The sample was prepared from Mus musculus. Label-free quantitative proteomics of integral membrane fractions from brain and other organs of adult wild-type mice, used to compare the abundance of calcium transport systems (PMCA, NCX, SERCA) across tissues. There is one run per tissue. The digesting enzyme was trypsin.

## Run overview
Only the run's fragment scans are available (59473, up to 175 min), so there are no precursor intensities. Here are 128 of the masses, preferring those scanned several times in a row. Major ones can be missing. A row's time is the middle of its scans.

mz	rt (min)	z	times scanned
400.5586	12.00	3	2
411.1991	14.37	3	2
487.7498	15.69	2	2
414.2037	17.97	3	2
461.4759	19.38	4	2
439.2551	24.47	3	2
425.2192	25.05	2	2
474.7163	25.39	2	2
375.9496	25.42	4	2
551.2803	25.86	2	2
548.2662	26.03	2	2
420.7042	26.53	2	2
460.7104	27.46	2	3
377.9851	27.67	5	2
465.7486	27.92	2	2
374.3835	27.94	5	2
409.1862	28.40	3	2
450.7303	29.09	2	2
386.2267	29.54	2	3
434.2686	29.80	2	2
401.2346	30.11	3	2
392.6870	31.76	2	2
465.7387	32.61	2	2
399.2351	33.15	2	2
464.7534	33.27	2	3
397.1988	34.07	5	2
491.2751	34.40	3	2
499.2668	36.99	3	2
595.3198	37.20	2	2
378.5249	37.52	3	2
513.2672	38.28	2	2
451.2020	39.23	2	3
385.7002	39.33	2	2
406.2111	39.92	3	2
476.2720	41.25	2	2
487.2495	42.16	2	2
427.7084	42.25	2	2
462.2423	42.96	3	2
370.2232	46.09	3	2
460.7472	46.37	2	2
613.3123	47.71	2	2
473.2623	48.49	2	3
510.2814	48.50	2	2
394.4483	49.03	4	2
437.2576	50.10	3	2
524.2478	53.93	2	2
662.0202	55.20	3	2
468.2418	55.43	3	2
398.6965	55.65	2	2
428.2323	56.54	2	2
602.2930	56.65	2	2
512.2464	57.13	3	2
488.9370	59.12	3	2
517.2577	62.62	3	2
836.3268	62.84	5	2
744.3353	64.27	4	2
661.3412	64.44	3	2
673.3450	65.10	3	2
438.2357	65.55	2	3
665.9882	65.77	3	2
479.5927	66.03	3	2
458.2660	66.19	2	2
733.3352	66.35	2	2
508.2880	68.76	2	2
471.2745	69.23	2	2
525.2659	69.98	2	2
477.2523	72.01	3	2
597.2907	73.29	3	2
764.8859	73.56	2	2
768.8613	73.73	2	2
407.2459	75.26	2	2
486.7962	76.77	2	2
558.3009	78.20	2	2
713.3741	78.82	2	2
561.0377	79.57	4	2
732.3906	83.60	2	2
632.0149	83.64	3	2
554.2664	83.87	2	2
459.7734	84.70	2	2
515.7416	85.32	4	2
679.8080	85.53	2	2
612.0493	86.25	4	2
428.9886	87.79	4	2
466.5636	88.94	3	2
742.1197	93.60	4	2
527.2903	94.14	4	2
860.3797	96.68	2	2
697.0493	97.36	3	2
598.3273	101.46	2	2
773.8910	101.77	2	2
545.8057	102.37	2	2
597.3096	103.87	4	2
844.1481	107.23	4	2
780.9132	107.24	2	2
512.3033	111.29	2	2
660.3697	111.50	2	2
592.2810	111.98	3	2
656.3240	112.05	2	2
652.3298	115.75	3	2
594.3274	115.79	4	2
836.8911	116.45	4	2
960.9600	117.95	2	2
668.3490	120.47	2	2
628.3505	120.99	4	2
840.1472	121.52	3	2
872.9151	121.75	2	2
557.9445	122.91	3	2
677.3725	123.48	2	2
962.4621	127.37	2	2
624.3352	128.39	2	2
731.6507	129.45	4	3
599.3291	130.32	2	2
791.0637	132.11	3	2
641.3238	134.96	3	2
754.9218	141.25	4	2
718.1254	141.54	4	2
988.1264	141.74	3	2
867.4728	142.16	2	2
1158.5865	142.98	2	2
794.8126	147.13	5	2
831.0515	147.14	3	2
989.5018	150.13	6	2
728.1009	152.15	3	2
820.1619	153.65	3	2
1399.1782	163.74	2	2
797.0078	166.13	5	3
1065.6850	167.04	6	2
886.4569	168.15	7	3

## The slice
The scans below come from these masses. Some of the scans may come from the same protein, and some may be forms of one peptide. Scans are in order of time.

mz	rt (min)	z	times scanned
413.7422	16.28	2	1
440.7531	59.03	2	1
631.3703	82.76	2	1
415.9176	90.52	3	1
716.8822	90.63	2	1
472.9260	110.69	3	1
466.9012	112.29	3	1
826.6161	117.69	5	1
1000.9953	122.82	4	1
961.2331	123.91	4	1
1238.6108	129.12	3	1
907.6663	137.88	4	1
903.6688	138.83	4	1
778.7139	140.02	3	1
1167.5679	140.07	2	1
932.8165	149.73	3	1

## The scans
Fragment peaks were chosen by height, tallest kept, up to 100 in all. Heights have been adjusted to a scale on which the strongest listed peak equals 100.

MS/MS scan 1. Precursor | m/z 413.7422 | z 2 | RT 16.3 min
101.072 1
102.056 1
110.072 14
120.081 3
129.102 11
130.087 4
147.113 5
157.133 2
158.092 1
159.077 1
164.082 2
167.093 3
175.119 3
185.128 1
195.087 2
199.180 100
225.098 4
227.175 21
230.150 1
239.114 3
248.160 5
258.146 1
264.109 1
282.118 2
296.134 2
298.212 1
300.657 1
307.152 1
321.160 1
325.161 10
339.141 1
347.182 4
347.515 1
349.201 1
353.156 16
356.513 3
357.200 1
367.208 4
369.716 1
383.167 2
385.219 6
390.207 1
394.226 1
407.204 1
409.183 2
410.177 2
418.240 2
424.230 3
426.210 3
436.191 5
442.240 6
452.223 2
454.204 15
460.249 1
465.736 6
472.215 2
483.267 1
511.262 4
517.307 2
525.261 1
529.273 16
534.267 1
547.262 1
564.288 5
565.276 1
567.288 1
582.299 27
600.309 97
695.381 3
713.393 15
Ranked matches:
#1 LIASGHTK - 99%
Protein: Solute carrier family 12 member 3 (Slc12a3, P59158)
Ions assigned: [(199.180, "a2"), (600.309, "y6"), (582.299, "y6-H2O"), (227.175, "b2"), (529.273, "y5"), (353.156, "internal ASGH"), (713.393, "y7"), (110.072, "immonium H"), (129.102, "y1-H2O"), (385.219, "y3"), (442.240, "y4"), (147.113, "y1"), (248.160, "y2"), (511.262, "y5-H2O"), (130.087, "y1-NH3"), (367.208, "y3-H2O"), (239.114, "internal HT"), (424.230, "y4-H2O"), (695.381, "y7-H2O"), (167.093, "internal GH-CO"), (282.118, "internal SGH"), (296.134, "internal GHT"), (383.167, "internal SGHT"), (195.087, "internal GH"), (157.133, "internal IA-CO"), (230.150, "y2-H2O"), (185.128, "internal IA"), (357.200, "y7++"), (298.212, "b3"), (300.657, "y6++"), (264.109, "internal SGH-H2O"), (159.077, "internal AS")]

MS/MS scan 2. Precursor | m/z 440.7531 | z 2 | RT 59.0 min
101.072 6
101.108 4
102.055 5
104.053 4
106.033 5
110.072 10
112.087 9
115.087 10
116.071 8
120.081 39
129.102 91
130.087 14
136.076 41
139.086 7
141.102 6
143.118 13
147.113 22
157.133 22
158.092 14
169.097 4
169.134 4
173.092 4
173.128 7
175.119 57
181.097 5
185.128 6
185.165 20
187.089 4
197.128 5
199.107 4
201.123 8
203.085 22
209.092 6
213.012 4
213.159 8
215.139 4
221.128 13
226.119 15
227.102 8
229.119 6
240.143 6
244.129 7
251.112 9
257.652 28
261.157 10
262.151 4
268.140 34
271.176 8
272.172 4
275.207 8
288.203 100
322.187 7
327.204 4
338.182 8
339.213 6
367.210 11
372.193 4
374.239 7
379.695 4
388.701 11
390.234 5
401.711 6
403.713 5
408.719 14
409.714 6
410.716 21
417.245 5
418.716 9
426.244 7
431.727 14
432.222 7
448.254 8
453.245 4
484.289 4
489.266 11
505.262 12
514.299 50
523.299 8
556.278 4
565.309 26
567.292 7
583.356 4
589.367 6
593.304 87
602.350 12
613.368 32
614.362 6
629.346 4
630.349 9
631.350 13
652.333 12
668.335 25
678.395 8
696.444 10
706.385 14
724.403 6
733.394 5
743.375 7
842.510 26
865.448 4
Ranked matches:
#1 (-17.03)-QRVPELR - 95%
Protein: Solute carrier family 12 member 3 (Slc12a3, P59158)
Ions assigned: [(288.203, "y2"), (593.304, "b5"), (175.119, "y1"), (514.299, "y4"), (268.140, "b2"), (613.368, "y5"), (257.652, "y4++"), (565.309, "a5"), (706.385, "b6"), (158.092, "y1-NH3"), (367.210, "b3"), (251.112, "b2-NH3"), (112.087, "immonium R-NH3"), (678.395, "a6"), (271.176, "y2-NH3"), (240.143, "a2"), (101.072, "immonium Q"), (339.213, "a3"), (417.245, "y3"), (102.055, "immonium E")]

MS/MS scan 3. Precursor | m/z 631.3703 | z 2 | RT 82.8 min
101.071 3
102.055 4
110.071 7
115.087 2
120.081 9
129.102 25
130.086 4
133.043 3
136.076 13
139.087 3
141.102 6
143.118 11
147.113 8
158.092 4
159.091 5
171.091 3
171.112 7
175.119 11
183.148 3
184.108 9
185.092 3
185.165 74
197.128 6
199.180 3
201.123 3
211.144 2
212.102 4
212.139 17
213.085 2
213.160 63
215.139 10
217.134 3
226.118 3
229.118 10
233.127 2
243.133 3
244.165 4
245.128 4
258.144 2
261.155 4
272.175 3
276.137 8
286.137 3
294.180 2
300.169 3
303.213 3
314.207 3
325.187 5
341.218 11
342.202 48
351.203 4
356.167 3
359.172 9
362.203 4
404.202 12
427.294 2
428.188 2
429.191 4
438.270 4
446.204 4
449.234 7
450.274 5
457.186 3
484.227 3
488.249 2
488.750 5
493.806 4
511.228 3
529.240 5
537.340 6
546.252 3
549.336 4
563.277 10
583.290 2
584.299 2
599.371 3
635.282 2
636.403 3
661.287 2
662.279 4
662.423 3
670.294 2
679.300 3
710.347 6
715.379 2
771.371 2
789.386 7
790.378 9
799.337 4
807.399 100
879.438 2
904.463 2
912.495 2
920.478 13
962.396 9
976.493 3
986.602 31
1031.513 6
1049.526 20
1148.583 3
Ranked matches:
#1 M(+15.99)KPNILVVGFK - 90%
Protein: Solute carrier family 12 member 3 (Slc12a3, P59158)
Ions assigned: [(986.602, "y9"), (129.102, "y1-H2O"), (212.139, "b2-CH4SO"), (120.081, "immonium F"), (147.113, "y1"), (276.137, "b2"), (450.274, "y4"), (549.336, "y5"), (351.203, "y3"), (493.806, "y9++"), (130.086, "y1-NH3"), (662.423, "y6"), (356.167, "b3-NH3"), (599.371, "precursor-CH4SO++"), (294.180, "y2"), (583.290, "b5-NH3")]
Apparently also in the isolation window: IVEIPFNSTNK, 2+, precursor 631.34. Ions: b2 213.160, y2 261.155, b3 342.202, y3 362.203, y4 449.234, y5 563.277, y6 710.347, y7 807.399, y8 920.478, y9 1049.526

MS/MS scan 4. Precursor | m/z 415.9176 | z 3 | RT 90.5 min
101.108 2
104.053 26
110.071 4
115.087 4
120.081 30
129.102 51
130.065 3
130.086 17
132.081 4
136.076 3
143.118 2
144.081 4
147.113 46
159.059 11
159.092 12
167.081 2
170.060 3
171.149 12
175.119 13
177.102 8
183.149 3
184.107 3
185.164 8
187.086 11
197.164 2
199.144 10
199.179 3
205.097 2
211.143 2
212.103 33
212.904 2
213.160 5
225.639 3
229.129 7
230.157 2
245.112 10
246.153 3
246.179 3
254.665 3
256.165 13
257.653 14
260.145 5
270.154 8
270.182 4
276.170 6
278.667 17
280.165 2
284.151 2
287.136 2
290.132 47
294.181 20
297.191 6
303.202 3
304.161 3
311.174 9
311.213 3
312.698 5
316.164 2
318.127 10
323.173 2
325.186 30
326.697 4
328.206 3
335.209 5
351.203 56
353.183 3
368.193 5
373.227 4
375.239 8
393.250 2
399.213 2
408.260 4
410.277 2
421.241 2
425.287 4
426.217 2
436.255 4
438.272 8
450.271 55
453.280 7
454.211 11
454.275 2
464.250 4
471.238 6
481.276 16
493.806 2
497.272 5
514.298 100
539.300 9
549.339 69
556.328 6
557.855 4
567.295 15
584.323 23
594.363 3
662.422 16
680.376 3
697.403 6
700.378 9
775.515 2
Against scan 3, this peptide measures about 16.00 Da lighter. Shared peaks include that scan's y1, y2, y3, y4, y5, y6 and y9++. Shifted by that mass: that scan's b2 to 260.145.
Ranked matches:
#1 MKPNILVVGFK - 99%
Protein: Solute carrier family 12 member 3 (Slc12a3, P59158)
Ions assigned: [(549.339, "y5"), (351.203, "y3"), (450.271, "y4"), (129.102, "y1-H2O"), (147.113, "y1"), (325.186, "internal PNI"), (120.081, "immonium F"), (104.053, "immonium M"), (584.323, "b5"), (294.181, "y2"), (130.086, "y1-NH3"), (662.422, "y6"), (567.295, "b5-NH3"), (256.165, "internal VVG"), (454.211, "b4-NH3"), (438.272, "internal PNIL"), (453.280, "internal KPNI"), (556.328, "a5"), (471.238, "b4"), (697.403, "b6"), (276.170, "y2-H2O"), (297.191, "y8+++"), (260.145, "b2"), (557.855, "y10++"), (680.376, "b6-NH3"), (225.639, "y4++"), (493.806, "y9++"), (284.151, "b5-NH3++"), (775.515, "y7"), (101.108, "immonium K")]

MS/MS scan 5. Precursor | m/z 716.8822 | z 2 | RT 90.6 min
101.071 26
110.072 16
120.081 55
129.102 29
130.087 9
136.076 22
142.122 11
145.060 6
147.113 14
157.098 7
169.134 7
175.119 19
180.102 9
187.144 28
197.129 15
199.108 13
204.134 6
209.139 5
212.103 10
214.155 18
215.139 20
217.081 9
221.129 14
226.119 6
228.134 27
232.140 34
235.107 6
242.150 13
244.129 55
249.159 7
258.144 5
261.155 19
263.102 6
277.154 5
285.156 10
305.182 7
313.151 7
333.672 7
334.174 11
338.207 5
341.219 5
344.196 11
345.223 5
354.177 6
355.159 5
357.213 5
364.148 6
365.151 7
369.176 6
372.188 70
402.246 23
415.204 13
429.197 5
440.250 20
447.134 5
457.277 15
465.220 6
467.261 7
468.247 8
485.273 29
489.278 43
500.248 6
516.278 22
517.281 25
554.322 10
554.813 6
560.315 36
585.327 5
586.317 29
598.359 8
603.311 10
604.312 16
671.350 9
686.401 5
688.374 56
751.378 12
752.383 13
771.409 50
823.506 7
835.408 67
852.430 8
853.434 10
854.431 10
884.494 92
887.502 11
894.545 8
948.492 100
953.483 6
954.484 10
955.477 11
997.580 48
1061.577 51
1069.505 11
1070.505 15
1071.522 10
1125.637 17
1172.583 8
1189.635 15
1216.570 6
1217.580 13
Ranked matches:
#1 SGVQILM(+15.99)QASGLGR - 99%
Protein: Solute carrier family 12 member 3 (Slc12a3, P59158)
Ions assigned: [(948.492, "y9"), (884.494, "y9-CH4SO"), (372.188, "b4"), (835.408, "y8"), (688.374, "y7"), (244.129, "b3"), (1061.577, "y10"), (771.409, "y8-CH4SO"), (997.580, "y10-CH4SO"), (489.278, "y5"), (560.315, "y6"), (232.140, "y2"), (586.317, "y11-H2O++"), (485.273, "b5"), (228.134, "internal GLG"), (101.071, "immonium Q"), (402.246, "y4"), (175.119, "y1"), (1125.637, "y11-CH4SO"), (457.277, "a5"), (1189.635, "y11"), (285.156, "internal GVQ"), (1071.522, "b11-NH3"), (671.350, "y7-NH3"), (598.359, "b6"), (468.247, "b5-NH3"), (467.261, "b5-H2O"), (354.177, "b4-H2O"), (226.119, "b3-H2O"), (145.060, "b2"), (355.159, "b4-NH3"), (341.219, "internal VQI"), (258.144, "internal SGL"), (345.223, "y3")]

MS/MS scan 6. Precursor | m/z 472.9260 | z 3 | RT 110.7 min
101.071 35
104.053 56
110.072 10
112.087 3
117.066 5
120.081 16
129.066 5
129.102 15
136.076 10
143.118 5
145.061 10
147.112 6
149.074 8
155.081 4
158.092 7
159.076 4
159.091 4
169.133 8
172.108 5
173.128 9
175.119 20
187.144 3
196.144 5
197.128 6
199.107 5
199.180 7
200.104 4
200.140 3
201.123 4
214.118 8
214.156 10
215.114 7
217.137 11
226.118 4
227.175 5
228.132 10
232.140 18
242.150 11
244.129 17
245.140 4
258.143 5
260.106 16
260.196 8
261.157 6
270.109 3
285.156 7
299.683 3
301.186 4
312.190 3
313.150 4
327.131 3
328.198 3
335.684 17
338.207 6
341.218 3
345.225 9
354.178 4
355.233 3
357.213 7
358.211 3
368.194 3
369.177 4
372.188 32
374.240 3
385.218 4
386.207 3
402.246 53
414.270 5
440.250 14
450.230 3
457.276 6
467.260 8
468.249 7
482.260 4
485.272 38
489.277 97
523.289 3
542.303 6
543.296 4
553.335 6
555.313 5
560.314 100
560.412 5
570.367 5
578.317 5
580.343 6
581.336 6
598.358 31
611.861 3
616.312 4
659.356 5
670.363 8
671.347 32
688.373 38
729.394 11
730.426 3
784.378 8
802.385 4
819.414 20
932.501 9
Relative to scan 5, the neutral mass is about 15.99 Da lighter. Recurring here: that scan's b6, y1, y2, y3, y4, y5, y6 and y7. Shifted by that mass: scan 5's y8 to 819.414, y9 to 932.501.
Ranked matches:
#1 SGVQILMQASGLGR - 99%
Protein: Solute carrier family 12 member 3 (Slc12a3, P59158)
Ions assigned: [(560.314, "y6"), (489.277, "y5"), (104.053, "immonium M"), (402.246, "y4"), (485.272, "b5"), (688.373, "y7"), (101.071, "immonium Q"), (372.188, "b4"), (671.347, "y7-NH3"), (598.358, "b6"), (175.119, "y1"), (819.414, "y8"), (232.140, "y2"), (244.129, "b3"), (335.684, "y7-H2O++"), (260.106, "internal MQ"), (729.394, "b7"), (242.150, "internal QI"), (214.156, "internal QI-CO"), (228.132, "internal VQ"), (145.061, "b2"), (932.501, "y9"), (345.225, "y3"), (670.363, "y7-H2O"), (467.260, "b5-H2O"), (215.114, "y2-NH3"), (199.180, "internal IL-CO"), (468.249, "b5-NH3"), (158.092, "y1-NH3"), (285.156, "internal GVQ"), (580.343, "b6-H2O"), (542.303, "y6-H2O"), (457.276, "a5"), (227.175, "internal IL"), (578.317, "y11-H2O++"), (172.108, "internal QA-CO"), (258.143, "internal SGL"), (117.066, "a2"), (802.385, "y8-NH3"), (245.140, "y5++"), (226.118, "b3-H2O"), (159.076, "internal AS"), (354.178, "b4-H2O"), (200.104, "internal QA"), (385.218, "y4-NH3"), (355.233, "internal QIL"), (341.218, "internal VQI"), (112.087, "immonium R-NH3"), (523.289, "y10++"), (200.140, "internal VQ-CO"), (328.198, "y3-NH3")]

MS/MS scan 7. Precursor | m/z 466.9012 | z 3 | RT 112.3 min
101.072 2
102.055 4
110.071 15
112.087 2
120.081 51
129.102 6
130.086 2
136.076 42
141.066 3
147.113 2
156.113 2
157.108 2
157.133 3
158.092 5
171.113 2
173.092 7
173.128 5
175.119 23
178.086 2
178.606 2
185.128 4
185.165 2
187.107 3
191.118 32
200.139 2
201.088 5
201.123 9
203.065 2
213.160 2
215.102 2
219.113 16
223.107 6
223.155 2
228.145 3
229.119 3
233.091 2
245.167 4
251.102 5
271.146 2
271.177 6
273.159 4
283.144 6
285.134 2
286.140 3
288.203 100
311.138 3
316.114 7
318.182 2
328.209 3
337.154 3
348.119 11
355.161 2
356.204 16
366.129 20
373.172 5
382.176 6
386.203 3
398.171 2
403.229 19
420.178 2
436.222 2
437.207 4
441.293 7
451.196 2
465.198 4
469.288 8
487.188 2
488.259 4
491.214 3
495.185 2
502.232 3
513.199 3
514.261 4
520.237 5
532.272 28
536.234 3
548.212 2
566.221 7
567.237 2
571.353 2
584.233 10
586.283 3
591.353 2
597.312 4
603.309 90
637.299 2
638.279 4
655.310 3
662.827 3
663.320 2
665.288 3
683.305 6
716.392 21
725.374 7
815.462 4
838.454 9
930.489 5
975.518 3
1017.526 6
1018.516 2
Ranked matches:
#1 AFYSDVIAEDLR - 99%
Protein: Solute carrier family 12 member 3 (Slc12a3, P59158)
Ions assigned: [(288.203, "y2"), (603.309, "y5"), (120.081, "immonium F"), (136.076, "immonium Y"), (191.118, "a2"), (532.272, "y4"), (175.119, "y1"), (716.392, "y6"), (366.129, "internal YSD"), (403.229, "y3"), (219.113, "b2"), (348.119, "internal YSD-H2O"), (584.233, "b5"), (201.123, "internal DL-CO"), (566.221, "b5-H2O"), (173.092, "internal AE-CO"), (316.114, "internal AED"), (683.305, "b6"), (271.177, "y2-NH3"), (283.144, "internal FY-CO"), (223.107, "internal YS-CO"), (382.176, "b3"), (1017.526, "y9"), (158.092, "y1-NH3"), (251.102, "internal YS"), (930.489, "y8"), (201.088, "internal AE"), (465.198, "internal YSDV"), (102.055, "immonium E"), (185.128, "internal IA"), (514.261, "y4-H2O"), (815.462, "y7"), (655.310, "a6"), (386.203, "y3-NH3"), (157.133, "internal IA-CO"), (665.288, "b6-H2O"), (513.199, "internal FYSD"), (187.107, "internal DV-CO"), (229.119, "internal DL"), (311.138, "internal FY"), (586.283, "y5-NH3"), (185.165, "internal VI-CO"), (215.102, "internal DV"), (398.171, "internal FYS"), (233.091, "internal YS-H2O"), (112.087, "immonium R-NH3"), (157.108, "y1-H2O"), (451.196, "b4-H2O"), (203.065, "internal SD"), (213.160, "internal VI")]

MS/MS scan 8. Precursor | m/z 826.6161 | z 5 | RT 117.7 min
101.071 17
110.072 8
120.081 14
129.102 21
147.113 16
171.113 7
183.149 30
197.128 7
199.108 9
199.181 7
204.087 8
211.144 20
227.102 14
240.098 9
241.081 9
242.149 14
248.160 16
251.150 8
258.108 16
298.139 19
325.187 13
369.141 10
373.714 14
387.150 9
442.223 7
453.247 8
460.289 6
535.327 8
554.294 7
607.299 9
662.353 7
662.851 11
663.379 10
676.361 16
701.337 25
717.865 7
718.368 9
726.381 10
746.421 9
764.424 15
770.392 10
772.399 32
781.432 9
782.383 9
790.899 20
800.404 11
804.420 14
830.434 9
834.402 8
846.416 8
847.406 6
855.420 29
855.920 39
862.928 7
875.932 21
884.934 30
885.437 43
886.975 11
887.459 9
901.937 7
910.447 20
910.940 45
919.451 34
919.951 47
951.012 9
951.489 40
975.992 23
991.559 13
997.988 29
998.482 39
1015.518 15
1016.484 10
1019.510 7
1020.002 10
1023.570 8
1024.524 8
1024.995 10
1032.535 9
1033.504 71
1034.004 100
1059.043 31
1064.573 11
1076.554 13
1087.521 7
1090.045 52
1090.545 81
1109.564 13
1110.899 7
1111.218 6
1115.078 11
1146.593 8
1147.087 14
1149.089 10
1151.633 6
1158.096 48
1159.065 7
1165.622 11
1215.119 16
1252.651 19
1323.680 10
Ranked matches:
#1 MREGLNVSEALQTHTTPEALIQEEQASTIFQSEQGKK - 99%
Protein: Solute carrier family 12 member 3 (Slc12a3, P59158)
Ions assigned: [(1034.004, "b19++ 13C"), (1090.545, "b20++ 13C"), (1033.504, "b19++"), (1090.045, "b20++"), (919.951, "y16++ 13C"), (910.940, "y16-NH3++"), (885.437, "b16++ 13C"), (951.489, "y8"), (855.920, "y15++ 13C"), (998.482, "b18++ 13C"), (919.451, "y16++"), (1059.043, "y19-H2O++"), (884.934, "b16++"), (997.988, "b18++"), (855.420, "y15++"), (701.337, "b6"), (975.992, "y17++"), (875.932, "b16-H2O++"), (129.102, "y1-H2O"), (910.447, "y16-H2O++"), (790.899, "y14++"), (298.139, "internal PEA"), (1252.651, "y11"), (101.071, "immonium Q"), (258.108, "internal QE"), (676.361, "y6"), (147.113, "y1"), (227.102, "internal PE"), (120.081, "immonium F"), (1147.087, "b21++ 13C"), (242.149, "internal LQ"), (804.420, "y7"), (1064.573, "y9"), (800.404, "b7"), (1165.622, "y10"), (662.851, "y12++ 13C"), (1024.995, "b19-NH3++"), (1323.680, "y12"), (1016.484, "b9"), (726.381, "y13++"), (369.141, "internal QEE-H2O"), (240.098, "internal QE-H2O"), (199.108, "internal TP"), (1032.535, "y18++"), (387.150, "internal QEE"), (718.368, "y13-NH3++ 13C"), (110.072, "immonium H"), (1146.593, "b21++"), (846.416, "y15-H2O++"), (662.353, "y12++"), (717.865, "y13-NH3++"), (1087.521, "b10"), (171.113, "internal GL"), (460.289, "y4")]

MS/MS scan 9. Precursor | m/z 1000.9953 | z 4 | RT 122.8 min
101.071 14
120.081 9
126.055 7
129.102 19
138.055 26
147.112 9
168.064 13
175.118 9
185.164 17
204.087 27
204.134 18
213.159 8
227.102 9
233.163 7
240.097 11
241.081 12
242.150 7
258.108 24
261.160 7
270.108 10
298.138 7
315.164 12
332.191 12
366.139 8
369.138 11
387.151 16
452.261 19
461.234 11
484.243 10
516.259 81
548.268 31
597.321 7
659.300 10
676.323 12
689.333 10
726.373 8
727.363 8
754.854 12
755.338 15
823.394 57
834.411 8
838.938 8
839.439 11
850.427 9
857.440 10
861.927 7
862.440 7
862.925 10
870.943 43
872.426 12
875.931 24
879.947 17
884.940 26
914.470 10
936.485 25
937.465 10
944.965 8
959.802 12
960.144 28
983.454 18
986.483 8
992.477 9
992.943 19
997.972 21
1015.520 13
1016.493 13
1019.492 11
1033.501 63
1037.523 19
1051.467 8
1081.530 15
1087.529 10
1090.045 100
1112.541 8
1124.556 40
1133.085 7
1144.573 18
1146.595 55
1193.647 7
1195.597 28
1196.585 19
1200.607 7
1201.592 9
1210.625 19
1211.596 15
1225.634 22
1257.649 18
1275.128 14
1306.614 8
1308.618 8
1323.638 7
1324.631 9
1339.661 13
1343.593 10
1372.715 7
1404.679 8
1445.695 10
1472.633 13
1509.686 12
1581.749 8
Relative to scan 8, this peptide measures about 128.09 Da lighter. Recurring here: scan 8's b9, b10, b16++, b18++, b19++, b20++, b21++ and y1. Moved by the same mass: that scan's y4 to 332.191 (y3 here), y6 to 548.268 (y5 here), y7 to 676.323 (y6 here), y8 to 823.394 (y7 here), y9 to 936.485 (y8 here).
Ranked matches:
#1 MREGLNVSEALQTHTTPEALIQEEQASTIFQSEQGK - 99%
Protein: Solute carrier family 12 member 3 (Slc12a3, P59158)
Ions assigned: [(1090.045, "b20++"), (1033.501, "b19++"), (823.394, "y7"), (1146.595, "b21++"), (1124.556, "y10"), (548.268, "y5"), (1195.597, "y11"), (960.144, "b26+++ 13C"), (884.940, "b16++"), (936.485, "y8"), (258.108, "internal QE"), (875.931, "b16-H2O++"), (997.972, "b18++"), (1037.523, "y9"), (129.102, "y1-H2O"), (1210.625, "b22++"), (204.134, "y2"), (387.151, "internal QEE"), (1081.530, "b20-NH3++"), (1275.128, "b23++"), (101.071, "immonium Q"), (1339.661, "b24++"), (1016.493, "b9"), (315.164, "y3-NH3"), (959.802, "b26+++"), (332.191, "y3"), (676.323, "y6"), (369.138, "internal QEE-H2O"), (240.097, "internal QE-H2O"), (461.234, "y4"), (659.300, "y6-NH3"), (1087.529, "b10"), (689.333, "b19+++"), (120.081, "immonium F"), (1324.631, "y12 13C"), (850.427, "b23+++"), (1201.592, "b22-H2O++"), (147.112, "y1"), (227.102, "internal PE"), (1581.749, "y14"), (834.411, "b15++"), (1306.614, "y12-NH3"), (1323.638, "y12"), (261.160, "internal IF"), (1200.607, "b11"), (242.150, "internal LQ"), (298.138, "internal PEA"), (233.163, "internal IF-CO")]

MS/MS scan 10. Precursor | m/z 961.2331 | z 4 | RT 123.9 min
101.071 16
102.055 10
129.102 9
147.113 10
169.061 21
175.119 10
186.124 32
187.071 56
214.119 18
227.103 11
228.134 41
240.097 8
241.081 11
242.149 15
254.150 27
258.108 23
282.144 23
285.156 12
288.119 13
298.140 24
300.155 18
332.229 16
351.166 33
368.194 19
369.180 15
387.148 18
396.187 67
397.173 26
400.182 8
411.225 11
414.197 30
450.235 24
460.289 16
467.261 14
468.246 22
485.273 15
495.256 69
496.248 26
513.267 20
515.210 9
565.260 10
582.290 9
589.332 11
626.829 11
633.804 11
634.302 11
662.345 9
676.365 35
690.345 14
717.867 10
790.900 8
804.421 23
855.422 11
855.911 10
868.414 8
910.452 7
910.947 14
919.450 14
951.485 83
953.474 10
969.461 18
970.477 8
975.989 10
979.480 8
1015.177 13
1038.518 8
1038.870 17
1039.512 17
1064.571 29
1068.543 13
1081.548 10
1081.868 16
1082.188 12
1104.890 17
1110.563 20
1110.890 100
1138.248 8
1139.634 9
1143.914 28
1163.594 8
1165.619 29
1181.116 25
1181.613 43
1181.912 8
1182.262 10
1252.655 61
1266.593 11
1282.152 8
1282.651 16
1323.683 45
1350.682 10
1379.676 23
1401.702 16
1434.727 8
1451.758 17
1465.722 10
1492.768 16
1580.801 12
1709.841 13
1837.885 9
Compared with scan 8, this peptide measures about 287.14 Da lighter. The peaks in common include that scan's y10, y11, y12, y12++, y14++, y15++, y16++ and y17++. Moved by the same mass: that scan's b6 to 414.197 (b4 here), b7 to 513.267 (b5 here).
Ranked matches:
#1 EGLNVSEALQTHTTPEALIQEEQASTIFQSEQGKK - 99%
Protein: Solute carrier family 12 member 3 (Slc12a3, P59158)
Ions assigned: [(951.485, "y8"), (495.256, "b5-H2O"), (396.187, "b4-H2O"), (1252.655, "y11"), (187.071, "b2"), (1323.683, "y12"), (1181.613, "y32+++"), (228.134, "internal LN"), (676.365, "y6"), (186.124, "internal GK"), (414.197, "b4"), (1064.571, "y9"), (1165.619, "y10"), (496.248, "b5-NH3"), (397.173, "b4-NH3"), (1181.116, "y21++"), (298.140, "internal PEA"), (282.144, "b3-H2O"), (804.421, "y7"), (258.108, "internal QE"), (169.061, "b2-H2O"), (1110.563, "y30+++"), (513.267, "b5"), (387.148, "internal QEE"), (300.155, "b3"), (214.119, "internal NV"), (1451.758, "y13"), (460.289, "y4"), (332.229, "y3"), (101.071, "immonium Q"), (1282.651, "y23++ 13C"), (485.273, "a5"), (242.149, "internal LQ"), (919.450, "y16++"), (910.947, "y16-NH3++"), (288.119, "internal SEA"), (1709.841, "y15"), (1580.801, "y14"), (285.156, "internal GLN"), (411.225, "internal PEAL"), (227.103, "internal PE"), (589.332, "y5"), (855.422, "y15++"), (626.829, "y11++"), (975.989, "y17++"), (1081.548, "y29+++"), (1350.682, "y24++"), (147.113, "y1"), (102.055, "a1"), (717.867, "y13-NH3++"), (515.210, "internal QEEQ"), (129.102, "y1-H2O"), (1837.885, "y16"), (582.290, "b6-H2O"), (662.345, "y12++"), (1282.152, "y23++"), (790.900, "y14++"), (1434.727, "y13-NH3"), (1038.518, "y28+++"), (240.097, "internal QE-H2O"), (910.452, "y16-H2O++")]

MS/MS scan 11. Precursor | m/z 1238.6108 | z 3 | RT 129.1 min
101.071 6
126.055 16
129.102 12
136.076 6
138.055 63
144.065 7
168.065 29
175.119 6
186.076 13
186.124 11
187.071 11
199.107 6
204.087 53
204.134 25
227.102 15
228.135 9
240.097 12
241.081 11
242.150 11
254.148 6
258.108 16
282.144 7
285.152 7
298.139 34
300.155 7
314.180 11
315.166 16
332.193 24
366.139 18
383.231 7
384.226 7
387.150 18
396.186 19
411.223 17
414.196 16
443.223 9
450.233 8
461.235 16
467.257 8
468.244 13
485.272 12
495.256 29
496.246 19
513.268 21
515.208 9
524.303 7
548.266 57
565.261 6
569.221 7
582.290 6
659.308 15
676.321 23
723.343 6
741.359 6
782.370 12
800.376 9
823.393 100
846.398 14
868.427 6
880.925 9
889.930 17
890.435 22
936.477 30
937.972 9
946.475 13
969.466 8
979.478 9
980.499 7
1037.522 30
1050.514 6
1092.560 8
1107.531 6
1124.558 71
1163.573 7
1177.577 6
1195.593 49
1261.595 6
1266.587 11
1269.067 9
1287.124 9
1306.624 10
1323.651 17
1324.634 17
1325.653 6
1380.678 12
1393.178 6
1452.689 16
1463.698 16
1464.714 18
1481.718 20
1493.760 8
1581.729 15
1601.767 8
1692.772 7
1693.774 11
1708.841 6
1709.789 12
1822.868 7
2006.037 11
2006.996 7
Compared with scan 10, this peptide measures about 128.09 Da lighter. Recurring here: that scan's b2, b3, b4 and b5. Moved by the same mass: scan 10's y3 to 204.134 (y2 here), y4 to 332.193 (y3 here), y5 to 461.235 (y4 here), y6 to 548.266 (y5 here), y7 to 676.321 (y6 here).
Ranked matches:
#1 EGLNVSEALQTHTTPEALIQEEQASTIFQSEQGK - 99%
Protein: Solute carrier family 12 member 3 (Slc12a3, P59158)
Ions assigned: [(823.393, "y7"), (1124.558, "y10"), (548.266, "y5"), (1195.593, "y11"), (298.139, "internal PEA"), (936.477, "y8"), (1037.522, "y9"), (495.256, "b5-H2O"), (204.134, "y2"), (332.193, "y3"), (676.321, "y6"), (890.435, "b17++ 13C"), (513.268, "b5"), (1481.718, "b14"), (396.186, "b4-H2O"), (387.150, "internal QEE"), (1323.651, "y12"), (889.930, "b17++"), (411.223, "internal PEAL"), (258.108, "internal QE"), (1452.689, "y13"), (1463.698, "b14-H2O"), (315.166, "y3-NH3"), (461.235, "y4"), (414.196, "b4"), (1581.729, "y14"), (227.102, "internal PE"), (846.398, "y15-H2O++"), (946.475, "b18++"), (1709.789, "y15"), (129.102, "y1-H2O"), (1380.678, "b13"), (782.370, "b8-H2O"), (240.097, "internal QE-H2O"), (485.272, "a5"), (186.124, "y2-H2O"), (187.071, "b2"), (1693.774, "y15-NH3 13C"), (314.180, "y3-H2O"), (242.150, "internal LQ"), (1306.624, "y12-NH3"), (228.135, "internal LN"), (443.223, "y4-H2O"), (880.925, "b17-H2O++"), (515.208, "internal QEEQ"), (1287.124, "b24-NH3++"), (800.376, "b8"), (1692.772, "y15-NH3"), (300.155, "b3"), (384.226, "internal GLNV"), (282.144, "b3-H2O"), (2006.996, "y18"), (524.303, "internal PEALI"), (285.152, "internal GLN"), (1822.868, "y16"), (101.071, "immonium Q"), (582.290, "b6-H2O"), (1107.531, "y10-NH3"), (1177.577, "y11-H2O"), (199.107, "internal TP"), (741.359, "b14++")]

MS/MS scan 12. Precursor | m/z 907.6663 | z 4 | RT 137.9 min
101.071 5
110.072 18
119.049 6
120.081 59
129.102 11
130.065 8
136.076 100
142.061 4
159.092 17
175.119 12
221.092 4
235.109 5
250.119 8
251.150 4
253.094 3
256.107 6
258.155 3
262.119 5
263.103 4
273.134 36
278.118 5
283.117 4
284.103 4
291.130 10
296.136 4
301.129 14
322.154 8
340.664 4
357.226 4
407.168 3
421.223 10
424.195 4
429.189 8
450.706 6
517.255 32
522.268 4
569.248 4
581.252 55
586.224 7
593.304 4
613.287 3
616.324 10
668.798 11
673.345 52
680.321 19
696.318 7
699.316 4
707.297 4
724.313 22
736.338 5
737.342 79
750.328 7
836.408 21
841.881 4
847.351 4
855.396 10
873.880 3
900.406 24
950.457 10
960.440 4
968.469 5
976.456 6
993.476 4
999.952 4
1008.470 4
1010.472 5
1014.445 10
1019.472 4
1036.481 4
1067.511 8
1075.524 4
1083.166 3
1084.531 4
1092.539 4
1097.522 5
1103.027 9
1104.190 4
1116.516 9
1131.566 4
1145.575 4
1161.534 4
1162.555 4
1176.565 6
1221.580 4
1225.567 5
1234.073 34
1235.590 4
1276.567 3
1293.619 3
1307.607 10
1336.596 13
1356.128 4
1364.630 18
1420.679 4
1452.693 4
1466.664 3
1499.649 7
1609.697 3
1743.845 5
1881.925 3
Ranked matches:
#1 NWQSAHPATVEDYIGVLHDAFDFNYGVC(+57.02)VM(+15.99)R - 99%
Protein: Solute carrier family 12 member 3 (Slc12a3, P59158)
Ions assigned: [(136.076, "immonium Y"), (737.342, "y6"), (120.081, "immonium F"), (581.252, "y4"), (673.345, "y6-CH4SO"), (273.134, "a2"), (1234.073, "b22++"), (517.255, "y4-CH4SO"), (900.406, "y7"), (724.313, "b6"), (836.408, "y7-CH4SO"), (680.321, "y5"), (110.072, "immonium H"), (1364.630, "b24++"), (159.092, "immonium W"), (301.129, "b2"), (1336.596, "b12"), (175.119, "y1"), (668.798, "b12++"), (291.130, "y4++"), (616.324, "y5-CH4SO"), (1307.607, "b23++"), (421.223, "y3"), (950.457, "y8-CH4SO"), (1014.445, "y8"), (1103.027, "b20++"), (429.189, "b3"), (322.154, "y2"), (1067.511, "b19++"), (1499.649, "b13"), (750.328, "b13++"), (696.318, "a6"), (450.706, "y7++"), (1176.565, "b21++"), (976.456, "y17-CH4SO++"), (262.119, "internal FN"), (101.071, "immonium Q"), (235.109, "internal FD-CO"), (1225.567, "b22-NH3++"), (1097.522, "y9-CH4SO"), (284.103, "b2-NH3"), (1008.470, "y17++"), (999.952, "y17-NH3++"), (1092.539, "b10"), (707.297, "b6-NH3"), (1221.580, "b11"), (296.136, "internal SAH"), (1452.693, "y25++"), (340.664, "y5++"), (263.103, "internal FD"), (1356.128, "b24-NH3++"), (424.195, "internal QSAH"), (251.150, "internal LH"), (357.226, "y3-CH4SO"), (221.092, "internal YG"), (569.248, "b5-H2O"), (1420.679, "y25-CH4SO++"), (1161.534, "y9"), (283.117, "b2-H2O"), (253.094, "internal HD"), (873.880, "y14++"), (1609.697, "y13"), (613.287, "internal PATVED"), (1276.567, "y10"), (258.155, "y2-CH4SO"), (1881.925, "b17")]

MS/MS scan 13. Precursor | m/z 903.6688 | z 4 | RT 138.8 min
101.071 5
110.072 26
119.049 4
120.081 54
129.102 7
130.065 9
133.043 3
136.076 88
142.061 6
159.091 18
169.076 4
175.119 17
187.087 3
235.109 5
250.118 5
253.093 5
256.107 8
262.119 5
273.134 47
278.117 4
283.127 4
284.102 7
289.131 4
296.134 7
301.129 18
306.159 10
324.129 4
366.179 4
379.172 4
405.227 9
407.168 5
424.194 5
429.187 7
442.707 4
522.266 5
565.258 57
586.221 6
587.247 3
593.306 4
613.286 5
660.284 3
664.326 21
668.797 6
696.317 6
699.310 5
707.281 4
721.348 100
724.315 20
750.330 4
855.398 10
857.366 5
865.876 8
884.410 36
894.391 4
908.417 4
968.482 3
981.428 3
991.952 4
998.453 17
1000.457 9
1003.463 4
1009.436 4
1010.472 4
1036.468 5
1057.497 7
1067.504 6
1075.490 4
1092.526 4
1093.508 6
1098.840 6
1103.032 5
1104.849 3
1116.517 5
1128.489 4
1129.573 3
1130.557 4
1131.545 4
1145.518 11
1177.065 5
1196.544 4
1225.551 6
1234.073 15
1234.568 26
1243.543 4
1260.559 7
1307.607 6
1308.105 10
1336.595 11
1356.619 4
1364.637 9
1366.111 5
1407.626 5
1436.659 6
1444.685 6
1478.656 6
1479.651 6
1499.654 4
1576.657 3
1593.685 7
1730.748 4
Against scan 12, this peptide measures about 15.99 Da lighter. Recurring here: that scan's b13, b13++, b19++, b20++, b22++, b23++, b24++ and y1. Moved by the same mass: scan 12's y2 to 306.159, y3 to 405.227, y4 to 565.258, y5 to 664.326, y6 to 721.348.
Ranked matches:
#1 NWQSAHPATVEDYIGVLHDAFDFNYGVC(+57.02)VMR - 99%
Protein: Solute carrier family 12 member 3 (Slc12a3, P59158)
Ions assigned: [(721.348, "y6"), (136.076, "immonium Y"), (565.258, "y4"), (120.081, "immonium F"), (273.134, "a2"), (884.410, "y7"), (1234.568, "b22++ 13C"), (110.072, "immonium H"), (664.326, "y5"), (724.315, "b6"), (301.129, "b2"), (159.091, "immonium W"), (175.119, "y1"), (998.453, "y8"), (1234.073, "b22++"), (1145.518, "y9"), (1336.595, "b12"), (306.159, "y2"), (1308.105, "b23++ 13C"), (1000.457, "y17++"), (405.227, "y3"), (1364.637, "b24++"), (865.876, "y14++"), (1593.685, "y13"), (296.134, "internal SAH"), (1260.559, "y10"), (284.102, "b2-NH3"), (429.187, "b3"), (1444.685, "y25++"), (696.317, "a6"), (1067.504, "b19++"), (1307.607, "b23++"), (668.797, "b12++"), (1479.651, "y12 13C"), (1225.551, "b22-NH3++"), (1478.656, "y12"), (1103.032, "b20++"), (253.093, "internal HD"), (1407.626, "y11"), (424.194, "internal QSAH"), (101.071, "immonium Q"), (613.286, "internal PATVED"), (262.119, "internal FN"), (857.366, "y14-NH3++"), (1499.654, "b13"), (1730.748, "y14"), (991.952, "y17-NH3++"), (1092.526, "b10"), (442.707, "y7++"), (750.330, "b13++"), (707.281, "b6-NH3"), (289.131, "y2-NH3"), (324.129, "internal HDA"), (1075.490, "b10-NH3"), (1128.489, "y9-NH3"), (366.179, "internal LHD"), (133.043, "immonium C(cam)"), (1576.657, "y13-NH3"), (660.284, "b12-NH3++"), (981.428, "y8-NH3")]

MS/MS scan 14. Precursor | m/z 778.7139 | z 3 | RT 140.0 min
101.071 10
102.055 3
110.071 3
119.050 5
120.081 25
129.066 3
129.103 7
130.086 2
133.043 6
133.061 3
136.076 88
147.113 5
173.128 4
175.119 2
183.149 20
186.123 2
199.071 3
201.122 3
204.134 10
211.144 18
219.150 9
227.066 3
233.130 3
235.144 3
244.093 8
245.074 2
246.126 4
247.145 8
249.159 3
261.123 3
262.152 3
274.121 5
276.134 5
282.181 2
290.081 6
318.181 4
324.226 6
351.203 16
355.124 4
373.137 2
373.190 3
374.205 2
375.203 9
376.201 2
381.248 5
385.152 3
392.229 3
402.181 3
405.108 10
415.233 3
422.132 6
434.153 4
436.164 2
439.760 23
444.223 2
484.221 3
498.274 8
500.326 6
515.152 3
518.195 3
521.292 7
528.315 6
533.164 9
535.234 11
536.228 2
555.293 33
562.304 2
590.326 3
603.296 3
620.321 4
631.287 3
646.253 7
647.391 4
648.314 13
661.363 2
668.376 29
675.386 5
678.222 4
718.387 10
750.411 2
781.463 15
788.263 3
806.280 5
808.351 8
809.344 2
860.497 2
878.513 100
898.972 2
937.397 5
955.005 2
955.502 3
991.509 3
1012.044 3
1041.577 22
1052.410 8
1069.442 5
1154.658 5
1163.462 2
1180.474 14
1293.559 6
Ranked matches:
#1 VFQC(+57.02)LC(+57.02)EDQLYPLIGFFGK - 99%
Protein: Solute carrier family 12 member 3 (Slc12a3, P59158)
Ions assigned: [(878.513, "y8"), (136.076, "immonium Y"), (555.293, "y5"), (668.376, "y6"), (120.081, "immonium F"), (439.760, "y8++"), (1041.577, "y9"), (183.149, "internal PL-CO"), (211.144, "internal PL"), (351.203, "y3"), (781.463, "y7"), (1180.474, "b9"), (648.314, "b5"), (535.234, "b4"), (405.108, "internal C(+57.02)ED"), (204.134, "y2"), (101.071, "immonium Q"), (533.164, "internal C(+57.02)EDQ"), (219.150, "a2"), (375.203, "b3"), (808.351, "b6"), (498.274, "y4"), (1052.410, "b8"), (247.145, "b2"), (244.093, "internal DQ"), (129.103, "y1-H2O"), (521.292, "y9++"), (528.315, "internal PLIGF"), (133.043, "immonium C(cam)"), (1293.559, "b10"), (290.081, "internal C(+57.02)E"), (324.226, "internal PLI"), (937.397, "b7"), (276.134, "internal FQ"), (675.386, "internal PLIGFF"), (381.248, "internal PLIG"), (147.113, "y1"), (274.121, "internal C(+57.02)L"), (1154.658, "y10"), (246.126, "internal C(+57.02)L-CO"), (318.181, "internal IGF"), (620.321, "a5"), (434.153, "internal C(+57.02)LC(+57.02)"), (355.124, "internal EDQ-H2O"), (518.195, "internal LC(+57.02)ED"), (227.066, "internal ED-H2O"), (102.055, "immonium E"), (261.123, "internal YP"), (402.181, "internal QC(+57.02)L"), (631.287, "b5-NH3"), (233.130, "internal YP-CO"), (245.074, "internal ED"), (374.205, "internal LYP"), (436.164, "internal FQC(+57.02)"), (186.123, "y2-H2O"), (130.086, "y1-NH3"), (373.137, "internal EDQ")]

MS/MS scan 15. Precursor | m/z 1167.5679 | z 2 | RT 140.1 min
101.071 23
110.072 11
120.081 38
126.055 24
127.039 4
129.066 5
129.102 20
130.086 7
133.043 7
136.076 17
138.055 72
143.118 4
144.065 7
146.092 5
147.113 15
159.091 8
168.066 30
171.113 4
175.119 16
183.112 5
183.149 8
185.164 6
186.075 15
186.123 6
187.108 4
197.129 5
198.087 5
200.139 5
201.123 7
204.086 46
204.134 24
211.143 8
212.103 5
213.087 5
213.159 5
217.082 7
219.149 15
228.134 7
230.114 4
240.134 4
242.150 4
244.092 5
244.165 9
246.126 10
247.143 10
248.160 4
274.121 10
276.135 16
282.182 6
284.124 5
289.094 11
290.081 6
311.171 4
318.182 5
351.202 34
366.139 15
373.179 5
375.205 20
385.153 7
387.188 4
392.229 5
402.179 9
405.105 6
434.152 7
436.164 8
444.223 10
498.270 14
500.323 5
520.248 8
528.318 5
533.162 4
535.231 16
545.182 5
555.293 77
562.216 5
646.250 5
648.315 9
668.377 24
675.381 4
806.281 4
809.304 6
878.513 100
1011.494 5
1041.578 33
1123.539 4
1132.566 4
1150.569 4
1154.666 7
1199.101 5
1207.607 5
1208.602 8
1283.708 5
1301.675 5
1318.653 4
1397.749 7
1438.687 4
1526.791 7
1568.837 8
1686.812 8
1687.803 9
Same neutral mass as scan 14, at another charge and at about the same time. Shared peaks include that scan's y2, y3, y4, y5, y6, y8, y9 and y10.
Ranked matches:
#1 VFQC(+57.02)LC(+57.02)EDQLYPLIGFFGK - 99%
Protein: Solute carrier family 12 member 3 (Slc12a3, P59158)
Ions assigned: [(878.513, "y8"), (555.293, "y5"), (120.081, "immonium F"), (351.202, "y3"), (1041.578, "y9"), (204.134, "y2"), (668.377, "y6"), (101.071, "immonium Q"), (375.205, "b3"), (129.102, "y1-H2O"), (136.076, "immonium Y"), (535.231, "b4"), (276.135, "internal FQ"), (147.113, "y1"), (219.149, "a2"), (498.270, "y4"), (289.094, "internal QC(+57.02)"), (247.143, "b2"), (246.126, "internal C(+57.02)L-CO"), (274.121, "internal C(+57.02)L"), (402.179, "internal QC(+57.02)L"), (648.315, "b5"), (1687.803, "y14 13C"), (183.149, "internal PL-CO"), (211.143, "internal PL"), (436.164, "internal FQC(+57.02)"), (1686.812, "y14"), (1397.749, "y12"), (130.086, "y1-NH3"), (1154.666, "y10"), (1526.791, "y13"), (133.043, "immonium C(cam)"), (434.152, "internal C(+57.02)LC(+57.02)"), (405.105, "internal C(+57.02)ED"), (290.081, "internal C(+57.02)E"), (186.123, "y2-H2O"), (318.182, "internal IGF"), (244.092, "internal DQ"), (528.318, "internal PLIGF"), (242.150, "internal QL"), (187.108, "y2-NH3"), (533.162, "internal C(+57.02)EDQ"), (171.113, "internal IG"), (143.118, "internal IG-CO")]

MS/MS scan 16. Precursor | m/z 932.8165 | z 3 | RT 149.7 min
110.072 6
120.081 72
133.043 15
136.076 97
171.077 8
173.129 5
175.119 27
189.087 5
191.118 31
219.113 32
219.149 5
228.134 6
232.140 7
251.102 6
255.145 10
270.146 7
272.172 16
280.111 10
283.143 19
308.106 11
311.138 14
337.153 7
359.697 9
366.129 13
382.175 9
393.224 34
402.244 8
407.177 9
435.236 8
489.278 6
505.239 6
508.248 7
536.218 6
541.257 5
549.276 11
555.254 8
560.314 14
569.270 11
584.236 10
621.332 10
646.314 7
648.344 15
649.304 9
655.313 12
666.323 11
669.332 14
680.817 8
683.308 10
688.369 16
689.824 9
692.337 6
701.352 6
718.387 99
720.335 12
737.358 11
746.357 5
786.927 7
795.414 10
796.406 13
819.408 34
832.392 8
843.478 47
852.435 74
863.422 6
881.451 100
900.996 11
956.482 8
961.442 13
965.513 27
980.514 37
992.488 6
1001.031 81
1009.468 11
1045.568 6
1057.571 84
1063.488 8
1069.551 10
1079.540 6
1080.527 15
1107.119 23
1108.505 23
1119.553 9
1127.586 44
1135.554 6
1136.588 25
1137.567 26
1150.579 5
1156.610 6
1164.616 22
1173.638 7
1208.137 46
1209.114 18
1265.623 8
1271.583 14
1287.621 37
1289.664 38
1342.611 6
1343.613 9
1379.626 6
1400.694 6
Against scan 6, the neutral mass is about 1379.67 Da heavier. The peaks in common include that scan's y1, y2, y4, y5, y6, y7 and y8.
Ranked matches:
#1 AFYSDVIAEDLRSGVQILMQASGLGR - 99%
Protein: Solute carrier family 12 member 3 (Slc12a3, P59158)
Ions assigned: [(136.076, "immonium Y"), (1057.571, "y20++"), (1001.031, "y19++"), (120.081, "immonium F"), (843.478, "y16++"), (1208.137, "y23++"), (1289.664, "y24++"), (980.514, "b18-H2O++"), (819.408, "y8"), (219.113, "b2"), (191.118, "a2"), (965.513, "y18++"), (175.119, "y1"), (1164.616, "y22++"), (283.143, "internal FY-CO"), (688.369, "y7"), (560.314, "y6"), (311.138, "internal FY"), (366.129, "internal YSD"), (900.996, "y17++"), (683.308, "b6"), (584.236, "b5"), (382.175, "b3"), (402.244, "y4"), (786.927, "y15++"), (1173.638, "y11"), (232.140, "y2"), (228.134, "internal VQ"), (489.278, "y5"), (1156.610, "y11-NH3"), (251.102, "internal YS")]
Apparently also in the isolation window: FGDIHVYEFYASTEGNIGFVNYPR, 3+, precursor 932.44. Ions: y2 272.172, y3 435.236, y4 549.276, y5 648.344, b6 669.332, y6 795.414, b7 832.392, y7 852.435, b8 961.442, b9 1108.505, y10 1136.588, y11 1265.623, b11 1342.611

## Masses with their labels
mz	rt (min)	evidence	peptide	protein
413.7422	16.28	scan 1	LIASGHTK	Slc12a3
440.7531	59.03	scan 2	(-17.03)-QRVPELR	Slc12a3
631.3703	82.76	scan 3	M(+15.99)KPNILVVGFK	Slc12a3
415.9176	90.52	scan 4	MKPNILVVGFK	Slc12a3
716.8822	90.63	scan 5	SGVQILM(+15.99)QASGLGR	Slc12a3
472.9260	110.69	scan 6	SGVQILMQASGLGR	Slc12a3
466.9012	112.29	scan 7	AFYSDVIAEDLR	Slc12a3
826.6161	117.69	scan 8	MREGLNVSEALQTHTTPEALIQEEQASTIFQSEQGKK	Slc12a3
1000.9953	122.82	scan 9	MREGLNVSEALQTHTTPEALIQEEQASTIFQSEQGK	Slc12a3
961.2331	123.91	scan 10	EGLNVSEALQTHTTPEALIQEEQASTIFQSEQGKK	Slc12a3
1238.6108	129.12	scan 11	EGLNVSEALQTHTTPEALIQEEQASTIFQSEQGK	Slc12a3
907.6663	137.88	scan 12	NWQSAHPATVEDYIGVLHDAFDFNYGVC(+57.02)VM(+15.99)R	Slc12a3
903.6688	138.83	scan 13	NWQSAHPATVEDYIGVLHDAFDFNYGVC(+57.02)VMR	Slc12a3
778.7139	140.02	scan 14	VFQC(+57.02)LC(+57.02)EDQLYPLIGFFGK	Slc12a3
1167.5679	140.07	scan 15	VFQC(+57.02)LC(+57.02)EDQLYPLIGFFGK	Slc12a3
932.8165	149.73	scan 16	AFYSDVIAEDLRSGVQILMQASGLGR	Slc12a3

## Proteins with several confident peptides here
- Scans 1, 2, 3, 4, 5, 6, 7, 8, 9, 10, 11, 12, 13, 14, 15 and 16: 12 peptides of Solute carrier family 12 member 3 (Slc12a3, P59158). These scans cover residues 477-495, 682-696, 705-741 and 743-810 of its 1002 residues.